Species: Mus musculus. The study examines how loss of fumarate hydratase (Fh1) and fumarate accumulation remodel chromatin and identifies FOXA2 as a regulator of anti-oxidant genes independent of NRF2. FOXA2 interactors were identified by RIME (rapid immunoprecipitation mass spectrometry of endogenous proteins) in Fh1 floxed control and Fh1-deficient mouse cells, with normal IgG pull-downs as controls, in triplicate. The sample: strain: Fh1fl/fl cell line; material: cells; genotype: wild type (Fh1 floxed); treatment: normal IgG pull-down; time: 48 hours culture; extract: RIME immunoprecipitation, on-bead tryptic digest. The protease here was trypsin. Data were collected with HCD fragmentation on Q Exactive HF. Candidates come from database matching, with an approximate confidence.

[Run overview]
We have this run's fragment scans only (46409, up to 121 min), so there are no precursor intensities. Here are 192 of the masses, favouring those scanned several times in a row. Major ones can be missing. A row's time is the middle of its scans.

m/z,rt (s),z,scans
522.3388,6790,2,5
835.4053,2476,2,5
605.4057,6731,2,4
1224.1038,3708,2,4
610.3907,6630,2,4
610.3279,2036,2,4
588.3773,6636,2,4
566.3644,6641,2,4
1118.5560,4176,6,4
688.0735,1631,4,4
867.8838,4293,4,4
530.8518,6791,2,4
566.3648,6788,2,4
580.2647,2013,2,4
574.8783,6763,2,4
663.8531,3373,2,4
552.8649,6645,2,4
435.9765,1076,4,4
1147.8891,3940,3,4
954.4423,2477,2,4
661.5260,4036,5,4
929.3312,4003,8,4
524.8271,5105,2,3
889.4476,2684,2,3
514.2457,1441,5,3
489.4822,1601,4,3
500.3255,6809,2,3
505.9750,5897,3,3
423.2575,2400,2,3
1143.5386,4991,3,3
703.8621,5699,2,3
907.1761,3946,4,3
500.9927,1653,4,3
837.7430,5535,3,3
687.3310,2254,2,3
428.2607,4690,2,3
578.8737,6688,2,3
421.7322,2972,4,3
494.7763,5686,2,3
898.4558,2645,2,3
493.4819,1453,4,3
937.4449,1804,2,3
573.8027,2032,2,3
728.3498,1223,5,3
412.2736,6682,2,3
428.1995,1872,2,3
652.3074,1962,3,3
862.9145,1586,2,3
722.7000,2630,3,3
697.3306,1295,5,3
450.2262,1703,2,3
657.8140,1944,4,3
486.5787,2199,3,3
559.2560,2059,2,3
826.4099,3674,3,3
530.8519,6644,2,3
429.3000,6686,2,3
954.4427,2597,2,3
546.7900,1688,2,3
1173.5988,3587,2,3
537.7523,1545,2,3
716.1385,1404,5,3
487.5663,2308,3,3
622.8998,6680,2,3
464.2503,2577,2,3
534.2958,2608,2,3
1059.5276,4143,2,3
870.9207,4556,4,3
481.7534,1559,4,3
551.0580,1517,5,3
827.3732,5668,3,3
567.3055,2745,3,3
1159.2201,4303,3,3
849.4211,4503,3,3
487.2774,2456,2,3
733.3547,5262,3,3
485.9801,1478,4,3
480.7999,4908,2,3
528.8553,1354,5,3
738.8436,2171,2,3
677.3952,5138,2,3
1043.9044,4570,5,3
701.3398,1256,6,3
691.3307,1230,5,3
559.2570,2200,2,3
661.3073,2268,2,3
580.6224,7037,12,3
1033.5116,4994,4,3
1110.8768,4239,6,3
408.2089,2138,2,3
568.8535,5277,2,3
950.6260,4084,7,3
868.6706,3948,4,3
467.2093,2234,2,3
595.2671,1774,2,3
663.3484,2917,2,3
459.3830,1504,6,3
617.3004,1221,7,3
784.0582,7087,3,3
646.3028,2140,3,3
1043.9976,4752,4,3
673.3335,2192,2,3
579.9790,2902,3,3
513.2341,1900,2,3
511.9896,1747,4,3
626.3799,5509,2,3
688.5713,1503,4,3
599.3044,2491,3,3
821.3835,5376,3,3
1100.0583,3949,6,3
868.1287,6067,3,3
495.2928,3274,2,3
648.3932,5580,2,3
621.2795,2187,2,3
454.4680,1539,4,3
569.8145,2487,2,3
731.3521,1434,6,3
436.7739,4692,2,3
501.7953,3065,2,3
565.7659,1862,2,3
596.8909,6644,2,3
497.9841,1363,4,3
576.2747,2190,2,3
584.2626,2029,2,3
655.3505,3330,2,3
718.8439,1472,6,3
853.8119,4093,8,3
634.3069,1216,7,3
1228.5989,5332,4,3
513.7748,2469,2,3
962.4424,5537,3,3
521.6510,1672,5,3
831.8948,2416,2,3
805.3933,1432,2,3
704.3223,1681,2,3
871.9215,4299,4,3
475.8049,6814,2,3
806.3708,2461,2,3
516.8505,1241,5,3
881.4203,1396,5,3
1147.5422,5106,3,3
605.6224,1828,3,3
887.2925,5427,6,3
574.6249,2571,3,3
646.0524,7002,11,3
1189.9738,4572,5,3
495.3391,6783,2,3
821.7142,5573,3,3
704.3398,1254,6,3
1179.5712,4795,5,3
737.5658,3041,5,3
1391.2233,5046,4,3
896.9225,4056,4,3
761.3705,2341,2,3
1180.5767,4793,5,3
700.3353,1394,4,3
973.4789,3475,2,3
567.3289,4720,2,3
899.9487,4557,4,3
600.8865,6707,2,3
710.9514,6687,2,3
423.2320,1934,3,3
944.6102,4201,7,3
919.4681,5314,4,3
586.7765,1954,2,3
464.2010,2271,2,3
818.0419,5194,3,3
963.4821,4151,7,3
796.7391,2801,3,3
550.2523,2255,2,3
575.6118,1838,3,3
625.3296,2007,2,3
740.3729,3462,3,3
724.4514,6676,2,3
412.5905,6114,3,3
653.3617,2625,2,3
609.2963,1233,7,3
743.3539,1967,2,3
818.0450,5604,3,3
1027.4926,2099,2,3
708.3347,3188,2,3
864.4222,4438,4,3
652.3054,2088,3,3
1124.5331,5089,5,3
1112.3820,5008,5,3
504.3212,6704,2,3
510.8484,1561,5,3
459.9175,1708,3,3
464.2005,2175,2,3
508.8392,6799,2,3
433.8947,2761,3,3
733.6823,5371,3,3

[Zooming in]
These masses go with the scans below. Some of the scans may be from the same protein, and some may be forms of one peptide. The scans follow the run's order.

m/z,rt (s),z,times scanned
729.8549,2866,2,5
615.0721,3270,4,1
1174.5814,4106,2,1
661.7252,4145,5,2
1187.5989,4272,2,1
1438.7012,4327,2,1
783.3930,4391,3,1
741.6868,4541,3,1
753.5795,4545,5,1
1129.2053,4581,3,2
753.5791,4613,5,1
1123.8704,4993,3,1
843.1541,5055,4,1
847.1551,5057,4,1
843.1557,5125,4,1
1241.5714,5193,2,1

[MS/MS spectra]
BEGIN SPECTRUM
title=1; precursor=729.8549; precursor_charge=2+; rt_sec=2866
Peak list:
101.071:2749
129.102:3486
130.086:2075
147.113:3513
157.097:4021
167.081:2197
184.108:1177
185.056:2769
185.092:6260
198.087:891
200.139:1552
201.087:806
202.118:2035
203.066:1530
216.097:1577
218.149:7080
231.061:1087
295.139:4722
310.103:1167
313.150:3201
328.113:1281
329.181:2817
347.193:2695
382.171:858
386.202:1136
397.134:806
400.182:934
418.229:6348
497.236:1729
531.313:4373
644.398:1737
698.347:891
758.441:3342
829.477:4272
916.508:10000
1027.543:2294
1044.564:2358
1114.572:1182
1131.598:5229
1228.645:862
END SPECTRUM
Interpretation: DDPSQSANLLAEAK
Conf.: secure
Peak annotations:
| m/z | ion |
|---|---|
| 916.508 | y9 |
| 218.149 | y2 |
| 418.229 | y4 |
| 185.092 | int(PS) |
| 1131.598 | y11 |
| 295.139 | int(PSQ-H2O) |
| 531.313 | y5 |
| 829.477 | y8 |
| 157.097 | int(PS-CO) |
| 147.113 | y1 |
| 129.102 | y1-H2O |
| 758.441 | y7 |
| 313.150 | int(PSQ) |
| 329.181 | y3-H2O |
| 101.071 | imm Q |
| 347.193 | y3 |
| 1044.564 | y10 |
| 1027.543 | y10-NH3 |
| 167.081 | int(PS-H2O) |
| 130.086 | y1-NH3 |
| 644.398 | y6 |
| 216.097 | int(SQ) |
| 200.139 | y2-H2O |
| 203.066 | a2 |
| 328.113 | b3 |
| 1114.572 | y11-NH3 |
| 310.103 | b3-H2O |
| 386.202 | int(SANL) |
| 231.061 | b2 |
| 400.182 | int(PSQS) |
| 198.087 | int(SQ-H2O) |
| 1228.645 | y12 |
| 201.087 | int(AE) |
| 397.134 | b4-H2O |

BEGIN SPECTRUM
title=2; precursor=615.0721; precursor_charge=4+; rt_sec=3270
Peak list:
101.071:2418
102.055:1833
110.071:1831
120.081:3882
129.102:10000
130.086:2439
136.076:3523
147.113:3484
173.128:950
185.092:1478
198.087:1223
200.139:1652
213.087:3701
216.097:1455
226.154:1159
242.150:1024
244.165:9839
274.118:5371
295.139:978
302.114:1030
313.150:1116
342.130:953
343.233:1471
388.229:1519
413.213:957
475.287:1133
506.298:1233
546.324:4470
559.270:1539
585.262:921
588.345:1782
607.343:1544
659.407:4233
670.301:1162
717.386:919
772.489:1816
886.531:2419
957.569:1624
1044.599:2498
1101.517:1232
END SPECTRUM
Interpretation: N(-nh3)GFIQSLKDDPSQSANLLAEAKK
Conf.: outside chance
Peak annotations:
| m/z | ion |
|---|---|
| 129.102 | y1-H2O |
| 274.118 | a3 |
| 546.324 | y5 |
| 659.407 | y6 |
| 120.081 | imm F |
| 147.113 | y1 |
| 1044.599 | y10 |
| 130.086 | y1-NH3 |
| 886.531 | y8 |
| 101.071 | imm Q |
| 102.055 | imm E |
| 772.489 | y7 |
| 957.569 | y9 |
| 1101.517 | b10 |
| 475.287 | y4 |
| 313.150 | int(PSQ) |
| 302.114 | b3 |
| 295.139 | int(PSQ-H2O) |
| 585.262 | int(PSQSAN) |

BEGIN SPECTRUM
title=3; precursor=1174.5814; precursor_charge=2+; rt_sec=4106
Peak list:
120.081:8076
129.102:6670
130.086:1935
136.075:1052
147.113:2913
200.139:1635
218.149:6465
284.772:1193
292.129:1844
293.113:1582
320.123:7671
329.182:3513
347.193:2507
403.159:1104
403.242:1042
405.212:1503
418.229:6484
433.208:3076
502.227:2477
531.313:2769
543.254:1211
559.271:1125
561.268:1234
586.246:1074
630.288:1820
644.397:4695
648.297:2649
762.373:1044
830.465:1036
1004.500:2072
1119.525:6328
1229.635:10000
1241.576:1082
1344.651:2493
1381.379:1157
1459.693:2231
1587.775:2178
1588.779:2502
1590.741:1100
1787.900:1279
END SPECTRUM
Compared with scan 1, this peptide measures about 889.45 Da heavier. The peaks in common include that scan's y1, y2, y3, y4, y5 and y6.
Interpretation: N(deam)GFIQSLKDDPSQSAN(deam)LLAEAK
Conf.: probable
Peak annotations:
| m/z | ion |
|---|---|
| 1229.635 | y12 |
| 120.081 | imm F |
| 320.123 | b3 |
| 129.102 | y1-H2O |
| 418.229 | y4 |
| 218.149 | y2 |
| 1119.525 | b10 |
| 644.397 | y6 |
| 329.182 | y3-H2O |
| 433.208 | b4 |
| 147.113 | y1 |
| 531.313 | y5 |
| 648.297 | b6 |
| 347.193 | y3 |
| 1588.779 | y15 M+1 |
| 1344.651 | y13 |
| 1459.693 | y14 |
| 1587.775 | y15 |
| 1004.500 | b9 |
| 130.086 | y1-NH3 |
| 292.129 | a3 |
| 630.288 | b6-H2O |
| 200.139 | y2-H2O |
| 405.212 | a4 |
| 1787.900 | y17 |
| 561.268 | b5 |
| 543.254 | b5-H2O |
| 586.246 | int(PSQSAN(deam)) |
| 830.465 | y8 |

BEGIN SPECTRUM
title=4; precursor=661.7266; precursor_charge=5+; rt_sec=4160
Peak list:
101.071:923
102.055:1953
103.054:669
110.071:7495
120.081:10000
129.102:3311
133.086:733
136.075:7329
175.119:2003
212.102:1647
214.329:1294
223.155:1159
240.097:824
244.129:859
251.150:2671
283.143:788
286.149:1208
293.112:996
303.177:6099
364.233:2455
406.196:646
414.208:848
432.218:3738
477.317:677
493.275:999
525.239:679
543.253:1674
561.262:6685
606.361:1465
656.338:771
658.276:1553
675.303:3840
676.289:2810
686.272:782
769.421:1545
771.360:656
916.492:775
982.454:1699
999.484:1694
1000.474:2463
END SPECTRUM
Interpretation: ADNKFNKEQQN(deam)AFYEILHLPNLNEEQR at M+1
Conf.: uncertain
Peak annotations:
| m/z | ion |
|---|---|
| 120.081 | imm F |
| 110.071 | imm H |
| 136.075 | imm Y |
| 561.262 | y4 |
| 303.177 | y2 |
| 675.303 | y5 |
| 432.218 | y3 |
| 251.150 | int(LH) |
| 364.233 | int(ILH) |
| 175.119 | y1 |
| 102.055 | imm E |
| 982.454 | y8-NH3 |
| 999.484 | y8 |
| 543.253 | y4-H2O |
| 212.102 | int(PN) |
| 658.276 | y5-NH3 |
| 286.149 | y2-NH3 |
| 223.155 | int(LH-CO) |
| 493.275 | int(EILH) |
| 293.112 | int(YE) |
| 101.071 | imm Q |
| 414.208 | y3-H2O |
| 477.317 | int(ILHL) |
| 771.360 | y6-NH3 |
| 406.196 | int(YEI) |

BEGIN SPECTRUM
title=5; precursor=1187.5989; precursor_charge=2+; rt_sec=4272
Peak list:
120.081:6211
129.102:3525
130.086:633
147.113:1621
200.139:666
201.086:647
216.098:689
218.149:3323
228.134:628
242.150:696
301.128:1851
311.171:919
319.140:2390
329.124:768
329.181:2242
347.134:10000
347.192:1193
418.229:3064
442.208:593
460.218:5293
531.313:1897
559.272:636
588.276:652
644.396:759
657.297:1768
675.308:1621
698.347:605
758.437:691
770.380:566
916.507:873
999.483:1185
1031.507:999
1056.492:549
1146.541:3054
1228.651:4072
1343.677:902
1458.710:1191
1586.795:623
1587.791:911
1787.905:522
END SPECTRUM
Relative to scan 3, the neutral mass is about 26.03 Da heavier. The peaks in common include that scan's y1, y2, y3, y4, y5 and y6.
Interpretation: (fo)-NGFIQSLKDDPSQSANLLAEAK
Conf.: probable
Peak annotations:
| m/z | ion |
|---|---|
| 347.134 | b3 |
| 120.081 | imm F |
| 460.218 | b4 |
| 1228.651 | y12 |
| 129.102 | y1-H2O |
| 218.149 | y2 |
| 418.229 | y4 |
| 1146.541 | b10 |
| 319.140 | a3 |
| 329.181 | y3-H2O |
| 531.313 | y5 |
| 657.297 | b6-H2O |
| 147.113 | y1 |
| 675.308 | b6 |
| 347.192 | y3 |
| 1031.507 | b9 |
| 1587.791 | y15 M+1 |
| 1343.677 | y13 |
| 916.507 | y9 |
| 329.124 | b3-H2O |
| 644.396 | y6 |
| 242.150 | int(IQ) |
| 758.437 | y7 |
| 216.098 | int(QS) |
| 200.139 | y2-H2O |
| 588.276 | b5 |
| 201.086 | int(AE) |
| 130.086 | y1-NH3 |
| 228.134 | int(NL) |
| 1586.795 | y15 |
| 442.208 | b4-H2O |
| 770.380 | b7-H2O |

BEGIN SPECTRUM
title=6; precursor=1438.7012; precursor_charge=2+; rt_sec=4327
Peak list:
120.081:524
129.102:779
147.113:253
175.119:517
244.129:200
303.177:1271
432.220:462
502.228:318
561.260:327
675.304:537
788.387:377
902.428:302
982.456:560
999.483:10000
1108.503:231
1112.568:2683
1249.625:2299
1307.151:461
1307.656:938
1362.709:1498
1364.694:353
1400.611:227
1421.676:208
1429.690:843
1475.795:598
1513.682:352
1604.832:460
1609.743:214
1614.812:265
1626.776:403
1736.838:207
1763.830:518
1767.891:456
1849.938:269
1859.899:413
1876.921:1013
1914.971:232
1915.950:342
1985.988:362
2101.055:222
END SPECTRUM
Interpretation: FN(deam)KEQQNAFYEILHLPNLNEEQR at M+1
Conf.: favoured
Other contenders: FNKEQQN(deam)AFYEILHLPNLNEEQR at M+1 (outside chance)
Peak annotations for the leading candidate:
| m/z | ion |
|---|---|
| 999.483 | y8 |
| 1112.568 | y9 |
| 1249.625 | y10 |
| 1362.709 | y11 |
| 303.177 | y2 |
| 1876.921 | b15 |
| 1307.656 | y21++ M+1 |
| 1429.690 | parent-NH3++ |
| 1475.795 | y12 |
| 982.456 | y8-NH3 |
| 675.304 | y5 |
| 120.081 | imm F |
| 1763.830 | b14 |
| 175.119 | y1 |
| 432.220 | y3 |
| 1307.151 | y21++ |
| 1604.832 | y13 |
| 1767.891 | y14 |
| 1859.899 | b15-NH3 |
| 1626.776 | b13 |
| 788.387 | y6 |
| 1985.988 | y16 |
| 1513.682 | b12 |
| 561.260 | y4 |
| 502.228 | b4-H2O |
| 902.428 | y7 |
| 1914.971 | y15 |
| 1108.503 | b9 |
| 1400.611 | b11 |
| 1609.743 | b13-NH3 |
| 244.129 | int(N(deam)K) |

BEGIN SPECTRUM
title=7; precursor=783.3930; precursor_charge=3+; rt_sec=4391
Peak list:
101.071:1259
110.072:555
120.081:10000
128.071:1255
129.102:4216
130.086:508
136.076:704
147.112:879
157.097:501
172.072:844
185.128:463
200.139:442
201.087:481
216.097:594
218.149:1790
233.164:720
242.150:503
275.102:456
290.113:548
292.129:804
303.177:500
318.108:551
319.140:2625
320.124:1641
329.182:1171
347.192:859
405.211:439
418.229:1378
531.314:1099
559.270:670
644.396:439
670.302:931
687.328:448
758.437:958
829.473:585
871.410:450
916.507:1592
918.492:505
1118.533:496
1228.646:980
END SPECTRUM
Interpretation: NGFIQ(deam)SLKDDPSQSANLLAEAK at M+1
Conf.: outside chance
Other contenders: N(deam)GFIQ(deam)SLKDDPSQSANLLAEAK (outside chance); NGFIQSLKDDPSQ(deam)SANLLAEAK at M+1 (outside chance)
Peak annotations for the leading candidate:
| m/z | ion |
|---|---|
| 120.081 | imm F |
| 129.102 | y1-H2O |
| 319.140 | b3 |
| 218.149 | y2 |
| 916.507 | y9 |
| 418.229 | y4 |
| 101.071 | imm Q |
| 329.182 | y3-H2O |
| 531.314 | y5 |
| 1228.646 | y12 |
| 758.437 | y7 |
| 147.112 | y1 |
| 347.192 | y3 |
| 172.072 | b2 |
| 216.097 | int(SQ) |
| 829.473 | y8 |
| 130.086 | y1-NH3 |
| 201.087 | int(AE) |
| 185.128 | int(LA) |
| 200.139 | y2-H2O |
| 644.396 | y6 |

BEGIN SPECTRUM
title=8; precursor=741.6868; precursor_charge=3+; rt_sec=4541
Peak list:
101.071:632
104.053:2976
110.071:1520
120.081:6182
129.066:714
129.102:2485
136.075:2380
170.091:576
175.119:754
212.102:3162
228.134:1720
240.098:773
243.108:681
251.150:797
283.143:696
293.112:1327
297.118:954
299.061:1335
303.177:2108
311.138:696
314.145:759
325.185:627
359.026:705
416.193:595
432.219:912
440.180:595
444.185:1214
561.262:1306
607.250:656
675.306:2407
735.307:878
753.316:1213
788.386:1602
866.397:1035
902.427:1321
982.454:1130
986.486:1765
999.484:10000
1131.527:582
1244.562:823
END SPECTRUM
Interpretation: QNAFYEILNMPNLNEEQR
Conf.: secure
Peak annotations:
| m/z | ion |
|---|---|
| 999.484 | y8 |
| 120.081 | imm F |
| 212.102 | int(PN) |
| 104.053 | imm M |
| 675.306 | y5 |
| 136.075 | imm Y |
| 303.177 | y2 |
| 228.134 | int(LN) |
| 788.386 | y6 |
| 293.112 | int(YE) |
| 902.427 | y7 |
| 561.262 | y4 |
| 444.185 | b4-NH3 |
| 753.316 | b6 |
| 982.454 | y8-NH3 |
| 866.397 | b7 |
| 297.118 | b3-NH3 |
| 432.219 | y3 |
| 735.307 | b6-H2O |
| 1244.562 | y10 |
| 314.145 | b3 |
| 175.119 | y1 |
| 311.138 | int(FY) |
| 283.143 | int(FY-CO) |
| 243.108 | b2 |
| 607.250 | b5-NH3 |
| 101.071 | a1 |
| 325.185 | int(PNL) |
| 440.180 | int(FYE) |

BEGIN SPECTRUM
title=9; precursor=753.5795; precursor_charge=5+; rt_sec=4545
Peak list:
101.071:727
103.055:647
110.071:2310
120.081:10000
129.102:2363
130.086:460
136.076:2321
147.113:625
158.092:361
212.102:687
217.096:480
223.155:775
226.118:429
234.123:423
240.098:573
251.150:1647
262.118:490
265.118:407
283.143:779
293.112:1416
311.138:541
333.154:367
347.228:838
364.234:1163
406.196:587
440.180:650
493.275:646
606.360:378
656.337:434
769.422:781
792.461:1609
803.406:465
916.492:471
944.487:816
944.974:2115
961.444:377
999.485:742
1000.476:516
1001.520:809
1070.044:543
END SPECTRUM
Interpretation: FNKEQQNAFYEILHLPNLN(deam)EEQRN(deam)GFIQSLK
Conf.: outside chance
Other contenders: FNKEQQNAFYEILHLPN(deam)LNEEQRN(deam)GFIQSLK (outside chance); FNKEQQNAFYEILHLPNLNEEQ(deam)RN(deam)GFIQSLK (outside chance)
The peaks do not settle the modification site.
Peak annotations for the leading candidate:
| m/z | ion |
|---|---|
| 120.081 | imm F |
| 129.102 | y1-H2O |
| 136.076 | imm Y |
| 110.071 | imm H |
| 944.974 | y16++ |
| 251.150 | int(LH) |
| 792.461 | y7 |
| 293.112 | int(YE) |
| 364.234 | int(ILH) |
| 347.228 | y3 |
| 1001.520 | y17++ |
| 283.143 | int(FY-CO) |
| 223.155 | int(LH-CO) |
| 101.071 | imm Q |
| 212.102 | int(PN) |
| 440.180 | int(FYE) |
| 493.275 | int(EILH) |
| 147.113 | y1 |
| 406.196 | int(YEI) |
| 1070.044 | y18++ |
| 311.138 | int(FY) |
| 262.118 | b2 |
| 130.086 | y1-NH3 |
| 234.123 | a2 |
| 265.118 | int(YE-CO) |
| 333.154 | int(NAF) |

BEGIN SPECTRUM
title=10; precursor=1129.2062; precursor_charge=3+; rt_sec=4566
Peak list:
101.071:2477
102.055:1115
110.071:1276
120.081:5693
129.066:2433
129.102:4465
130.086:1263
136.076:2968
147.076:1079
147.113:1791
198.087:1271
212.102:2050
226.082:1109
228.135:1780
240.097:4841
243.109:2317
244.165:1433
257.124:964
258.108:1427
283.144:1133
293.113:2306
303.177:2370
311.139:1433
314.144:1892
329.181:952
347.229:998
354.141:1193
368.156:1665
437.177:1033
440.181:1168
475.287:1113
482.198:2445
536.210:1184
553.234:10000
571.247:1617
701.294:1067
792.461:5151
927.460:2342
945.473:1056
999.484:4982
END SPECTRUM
Interpretation: EQQNAFYEILNM(ox)PNLNEEQRN(deam)GFIQSLK at M+1
Conf.: outside chance
Other contenders: EQQNAFYEILN(deam)M(ox)PNLNEEQRN(deam)GFIQSLK (outside chance); EQQNAFYEILNM(ox)PN(deam)LNEEQRN(deam)GFIQSLK (outside chance); EQQNAFYEILNM(ox)PNLN(deam)EEQRN(deam)GFIQSLK (outside chance)
Peak annotations for the leading candidate:
| m/z | ion |
|---|---|
| 553.234 | b5-H2O |
| 120.081 | imm F |
| 792.461 | y7 |
| 240.097 | b2-H2O |
| 129.102 | y1-H2O |
| 136.076 | imm Y |
| 101.071 | imm Q |
| 482.198 | b4-H2O |
| 243.109 | int(QN) |
| 293.113 | int(YE) |
| 212.102 | int(PN) |
| 314.144 | int(QNA) |
| 147.113 | y1 |
| 228.135 | int(LN) |
| 368.156 | b3-H2O |
| 571.247 | b5 |
| 311.139 | int(FY) |
| 258.108 | b2 |
| 130.086 | y1-NH3 |
| 440.181 | int(FYE) |
| 283.144 | int(FY-CO) |
| 102.055 | a1 |
| 475.287 | y4 |
| 701.294 | b6-NH3 |
| 347.229 | y3 |
| 257.124 | int(QQ) |
| 329.181 | int(IQS) |

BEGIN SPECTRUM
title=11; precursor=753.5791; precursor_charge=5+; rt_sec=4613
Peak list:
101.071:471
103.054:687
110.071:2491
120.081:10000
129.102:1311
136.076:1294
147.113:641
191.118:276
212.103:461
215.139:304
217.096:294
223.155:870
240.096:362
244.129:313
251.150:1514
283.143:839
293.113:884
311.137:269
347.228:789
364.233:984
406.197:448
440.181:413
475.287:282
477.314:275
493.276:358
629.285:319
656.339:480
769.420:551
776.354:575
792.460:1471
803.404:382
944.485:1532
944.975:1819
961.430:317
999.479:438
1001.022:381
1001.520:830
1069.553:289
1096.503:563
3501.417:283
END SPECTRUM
Interpretation: FN(deam)KEQQNAFYEILHLPNLNEEQRN(deam)GFIQSLK
Conf.: uncertain
Other contenders: FNKEQQ(deam)NAFYEILHLPNLNEEQRN(deam)GFIQSLK (outside chance); FNKEQ(deam)QNAFYEILHLPNLNEEQRN(deam)GFIQSLK (outside chance)
The peaks do not settle the modification site.
Peak annotations for the leading candidate:
| m/z | ion |
|---|---|
| 120.081 | imm F |
| 110.071 | imm H |
| 944.485 | y16++ |
| 251.150 | int(LH) |
| 792.460 | y7 |
| 129.102 | y1-H2O |
| 136.076 | imm Y |
| 364.233 | int(ILH) |
| 293.113 | int(YE) |
| 223.155 | int(LH-CO) |
| 283.143 | int(FY-CO) |
| 1001.520 | y17++ M+1 |
| 347.228 | y3 |
| 147.113 | y1 |
| 776.354 | b6 |
| 101.071 | imm Q |
| 212.103 | int(PN) |
| 406.197 | int(YEI) |
| 440.181 | int(FYE) |
| 1001.022 | y17++ |
| 493.276 | int(EILH) |
| 961.430 | b8 |
| 244.129 | int(N(deam)K) |
| 1069.553 | y18++ |
| 475.287 | y4 |
| 477.314 | int(ILHL) |
| 311.137 | int(FY) |

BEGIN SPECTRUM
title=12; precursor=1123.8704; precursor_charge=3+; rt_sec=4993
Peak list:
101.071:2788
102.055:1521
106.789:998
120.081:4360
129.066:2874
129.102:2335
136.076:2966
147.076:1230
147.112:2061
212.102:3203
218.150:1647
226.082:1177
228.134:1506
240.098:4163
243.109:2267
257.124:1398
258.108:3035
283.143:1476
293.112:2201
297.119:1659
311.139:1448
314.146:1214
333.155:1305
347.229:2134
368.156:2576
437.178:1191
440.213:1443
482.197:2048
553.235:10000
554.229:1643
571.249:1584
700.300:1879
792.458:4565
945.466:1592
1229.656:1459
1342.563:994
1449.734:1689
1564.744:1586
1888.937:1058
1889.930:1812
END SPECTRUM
Interpretation: EQQNAFYEILNMPNLN(deam)EEQRN(deam)GFIQSLK
Conf.: favoured
Other contenders: EQQNAFYEILNMPN(deam)LNEEQRN(deam)GFIQSLK (outside chance)
The peaks do not settle the modification site.
Peak annotations for the leading candidate:
| m/z | ion |
|---|---|
| 553.235 | b5-H2O |
| 792.458 | y7 |
| 120.081 | imm F |
| 240.098 | b2-H2O |
| 212.102 | int(PN) |
| 258.108 | b2 |
| 136.076 | imm Y |
| 101.071 | imm Q |
| 368.156 | b3-H2O |
| 129.102 | y1-H2O |
| 243.109 | int(QN) |
| 293.112 | int(YE) |
| 347.229 | y3 |
| 147.112 | y1 |
| 482.197 | b4-H2O |
| 700.300 | b6-H2O |
| 1889.930 | y16 M+1 |
| 1449.734 | y12 |
| 1564.744 | y13 |
| 571.249 | b5 |
| 102.055 | a1 |
| 228.134 | int(LN) |
| 283.143 | int(FY-CO) |
| 311.139 | int(FY) |
| 440.213 | int(PNLN(deam)) |
| 257.124 | int(QQ) |
| 333.155 | int(NAF) |
| 314.146 | int(QNA) |
| 1888.937 | y16 |

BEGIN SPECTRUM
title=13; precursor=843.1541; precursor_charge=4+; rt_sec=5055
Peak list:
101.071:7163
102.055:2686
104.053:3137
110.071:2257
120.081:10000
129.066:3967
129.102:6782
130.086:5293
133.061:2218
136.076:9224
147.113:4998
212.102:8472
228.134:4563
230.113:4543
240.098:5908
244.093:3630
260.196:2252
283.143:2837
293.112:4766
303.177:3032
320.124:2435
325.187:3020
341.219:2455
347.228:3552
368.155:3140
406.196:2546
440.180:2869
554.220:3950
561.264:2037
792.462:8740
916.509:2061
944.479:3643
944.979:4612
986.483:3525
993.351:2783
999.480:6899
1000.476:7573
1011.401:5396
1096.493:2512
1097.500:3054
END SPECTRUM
Interpretation: EQQN(deam)AFYEILNMPNLNEEQRN(deam)GFIQSLK
Conf.: outside chance
Other contenders: EQQN(deam)AFYEILNMPN(deam)LNEEQRNGFIQSLK (outside chance); EQQN(deam)AFYEILNMPNLN(deam)EEQRNGFIQSLK (outside chance)
The peaks do not settle the modification site.
Peak annotations for the leading candidate:
| m/z | ion |
|---|---|
| 120.081 | imm F |
| 136.076 | imm Y |
| 792.462 | y7 |
| 212.102 | int(PN) |
| 101.071 | imm Q |
| 129.102 | y1-H2O |
| 240.098 | b2-H2O |
| 1011.401 | b8 |
| 130.086 | y1-NH3 |
| 147.113 | y1 |
| 293.112 | int(YE) |
| 944.979 | y16++ M+1 |
| 228.134 | int(LN) |
| 230.113 | a2 |
| 554.220 | b5-H2O |
| 944.479 | y16++ |
| 244.093 | int(QN(deam)) |
| 347.228 | y3 |
| 368.155 | b3-H2O |
| 104.053 | imm M |
| 325.187 | int(PNL) |
| 440.180 | int(FYE) |
| 102.055 | a1 |
| 406.196 | int(YEI) |
| 341.219 | int(ILN) |
| 320.124 | int(N(deam)GF) |
| 260.196 | y2 |

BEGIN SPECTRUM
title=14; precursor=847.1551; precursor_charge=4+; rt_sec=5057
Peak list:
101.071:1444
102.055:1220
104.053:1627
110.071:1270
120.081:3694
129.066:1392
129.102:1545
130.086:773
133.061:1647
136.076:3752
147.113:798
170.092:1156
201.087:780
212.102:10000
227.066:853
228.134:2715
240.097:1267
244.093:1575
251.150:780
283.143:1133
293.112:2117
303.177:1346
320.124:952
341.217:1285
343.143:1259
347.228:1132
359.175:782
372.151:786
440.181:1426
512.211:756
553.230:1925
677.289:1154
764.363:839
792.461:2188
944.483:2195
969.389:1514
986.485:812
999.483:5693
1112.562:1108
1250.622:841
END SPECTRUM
Interpretation: EQQNAFYEILN(deam)M(ox)PNLNEEQRN(deam)GFIQSLK
Conf.: outside chance
Other contenders: EQQNAFYEILNM(ox)PNLNEEQRN(deam)GFIQSLK at M+1 (outside chance)
The extra dalton could be deamidation or an isotope peak.
Peak annotations for the leading candidate:
| m/z | ion |
|---|---|
| 136.076 | imm Y |
| 120.081 | imm F |
| 944.483 | y16++ |
| 792.461 | y7 |
| 553.230 | b5-H2O |
| 104.053 | imm M |
| 129.102 | y1-H2O |
| 101.071 | imm Q |
| 440.181 | int(FYE) |
| 240.097 | b2-H2O |
| 102.055 | a1 |
| 347.228 | y3 |
| 320.124 | int(N(deam)GF) |
| 147.113 | y1 |
| 130.086 | y1-NH3 |

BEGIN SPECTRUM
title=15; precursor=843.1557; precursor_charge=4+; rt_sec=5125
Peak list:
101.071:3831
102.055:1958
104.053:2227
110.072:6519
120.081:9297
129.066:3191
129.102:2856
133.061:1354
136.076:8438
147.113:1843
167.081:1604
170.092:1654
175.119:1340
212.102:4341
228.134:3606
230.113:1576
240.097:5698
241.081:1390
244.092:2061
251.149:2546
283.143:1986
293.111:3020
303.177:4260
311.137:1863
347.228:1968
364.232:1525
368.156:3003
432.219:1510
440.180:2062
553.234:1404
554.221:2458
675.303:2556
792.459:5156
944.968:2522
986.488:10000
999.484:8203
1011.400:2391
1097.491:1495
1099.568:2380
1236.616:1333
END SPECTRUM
Interpretation: EQQNAFYEILNMPN(deam)LNEEQRN(deam)GFIQSLK
Conf.: outside chance
Other contenders: EQQNAFYEILNMPNLN(deam)EEQRN(deam)GFIQSLK (outside chance); EQQNAFYEILNMPNLNEEQ(deam)RN(deam)GFIQSLK (outside chance)
The peaks do not settle the modification site.
Peak annotations for the leading candidate:
| m/z | ion |
|---|---|
| 120.081 | imm F |
| 136.076 | imm Y |
| 240.097 | b2-H2O |
| 792.459 | y7 |
| 101.071 | imm Q |
| 368.156 | b3-H2O |
| 129.102 | y1-H2O |
| 944.968 | y16++ |
| 554.221 | b5-NH3 |
| 104.053 | imm M |
| 440.180 | int(FYE) |
| 347.228 | y3 |
| 102.055 | a1 |
| 147.113 | y1 |
| 230.113 | a2 |
| 553.234 | b5-H2O |
| 241.081 | b2-NH3 |
| 1236.616 | y21-NH3++ |

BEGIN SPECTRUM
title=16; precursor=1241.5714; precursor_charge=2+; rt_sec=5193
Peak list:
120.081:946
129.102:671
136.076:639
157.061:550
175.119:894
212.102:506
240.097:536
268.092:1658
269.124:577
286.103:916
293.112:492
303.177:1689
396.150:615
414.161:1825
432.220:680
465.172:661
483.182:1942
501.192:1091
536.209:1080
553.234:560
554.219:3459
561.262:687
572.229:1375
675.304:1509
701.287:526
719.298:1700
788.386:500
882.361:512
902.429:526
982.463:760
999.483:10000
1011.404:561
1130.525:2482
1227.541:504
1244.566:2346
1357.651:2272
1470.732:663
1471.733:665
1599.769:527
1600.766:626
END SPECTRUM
Interpretation: EQQ(deam)NAFYEILNMPNLNEEQR at M+1
Conf.: probable
Peak annotations:
| m/z | ion |
|---|---|
| 999.483 | y8 |
| 554.219 | b5-H2O |
| 1130.525 | y9 |
| 1244.566 | y10 |
| 1357.651 | y11 |
| 483.182 | b4-H2O |
| 719.298 | b6 |
| 303.177 | y2 |
| 675.304 | y5 |
| 572.229 | b5 |
| 501.192 | b4 |
| 120.081 | imm F |
| 175.119 | y1 |
| 982.463 | y8-NH3 |
| 561.262 | y4 |
| 432.220 | y3 |
| 1471.733 | y12 M+1 |
| 1470.732 | y12 |
| 136.076 | imm Y |
| 1600.766 | y13 M+1 |
| 1011.404 | b8 |
| 240.097 | b2-H2O |
| 1599.769 | y13 |
| 902.429 | y7 |
| 701.287 | b6-H2O |
| 882.361 | b7 |
| 212.102 | int(PN) |
| 1227.541 | y10-NH3 |
| 788.386 | y6 |
| 293.112 | int(YE) |

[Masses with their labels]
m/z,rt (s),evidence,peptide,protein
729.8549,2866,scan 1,DDPSQSANLLAEAK,"spa of Staphylococcus aureus, a contaminant"
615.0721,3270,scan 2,N(-nh3)GFIQSLKDDPSQSANLLAEAKK (only a guess),"spa of Staphylococcus aureus, a contaminant, if the peptide is right"
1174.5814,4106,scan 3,N(deam)GFIQSLKDDPSQSAN(deam)LLAEAK,"spa of Staphylococcus aureus, a contaminant"
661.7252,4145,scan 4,ADNKFNKEQQN(deam)AFYEILHLPNLNEEQR at M+1 (only a guess),"spa of Staphylococcus aureus, a contaminant, if the peptide is right"
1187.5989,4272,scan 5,(fo)-NGFIQSLKDDPSQSANLLAEAK,"spa of Staphylococcus aureus, a contaminant"
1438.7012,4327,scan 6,FN(deam)KEQQNAFYEILHLPNLNEEQR at M+1 (uncertain),"spa of Staphylococcus aureus, a contaminant"
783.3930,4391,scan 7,NGFIQ(deam)SLKDDPSQSANLLAEAK at M+1 (modification uncertain),"spa of Staphylococcus aureus, a contaminant"
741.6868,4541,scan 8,QNAFYEILNMPNLNEEQR,"spa of Staphylococcus aureus, a contaminant"
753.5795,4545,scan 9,FNKEQQNAFYEILHLPNLN(deam)EEQRN(deam)GFIQSLK (only a guess),"spa of Staphylococcus aureus, a contaminant, if the peptide is right"
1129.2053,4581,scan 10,EQQNAFYEILNM(ox)PNLNEEQRN(deam)GFIQSLK at M+1 (only a guess),"spa of Staphylococcus aureus, a contaminant, if the peptide is right"
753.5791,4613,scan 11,FN(deam)KEQQNAFYEILHLPNLNEEQRN(deam)GFIQSLK (only a guess),"spa of Staphylococcus aureus, a contaminant, if the peptide is right"
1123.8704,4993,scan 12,EQQNAFYEILNMPNLN(deam)EEQRN(deam)GFIQSLK (uncertain),"spa of Staphylococcus aureus, a contaminant, if the peptide is right"
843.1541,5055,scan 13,EQQN(deam)AFYEILNMPNLNEEQRN(deam)GFIQSLK (only a guess),"spa of Staphylococcus aureus, a contaminant, if the peptide is right"
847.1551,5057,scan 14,EQQNAFYEILN(deam)M(ox)PNLNEEQRN(deam)GFIQSLK (only a guess),"spa of Staphylococcus aureus, a contaminant, if the peptide is right"
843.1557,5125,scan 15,EQQNAFYEILNMPN(deam)LNEEQRN(deam)GFIQSLK (only a guess),"spa of Staphylococcus aureus, a contaminant, if the peptide is right"
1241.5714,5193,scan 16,EQQ(deam)NAFYEILNMPNLNEEQR at M+1,"spa of Staphylococcus aureus, a contaminant"

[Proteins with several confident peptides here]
- Scans 1, 3, 5, 6, 7, 8 and 16: 5 peptides of Immunoglobulin G-binding protein A (spa, P38507, Staphylococcus aureus), a common contaminant. These scans cover residues 161-202 and 216-238 of its 508 residues. Scans 2, 4, 9, 10, 11, 12, 13, 14 and 15 may belong here too.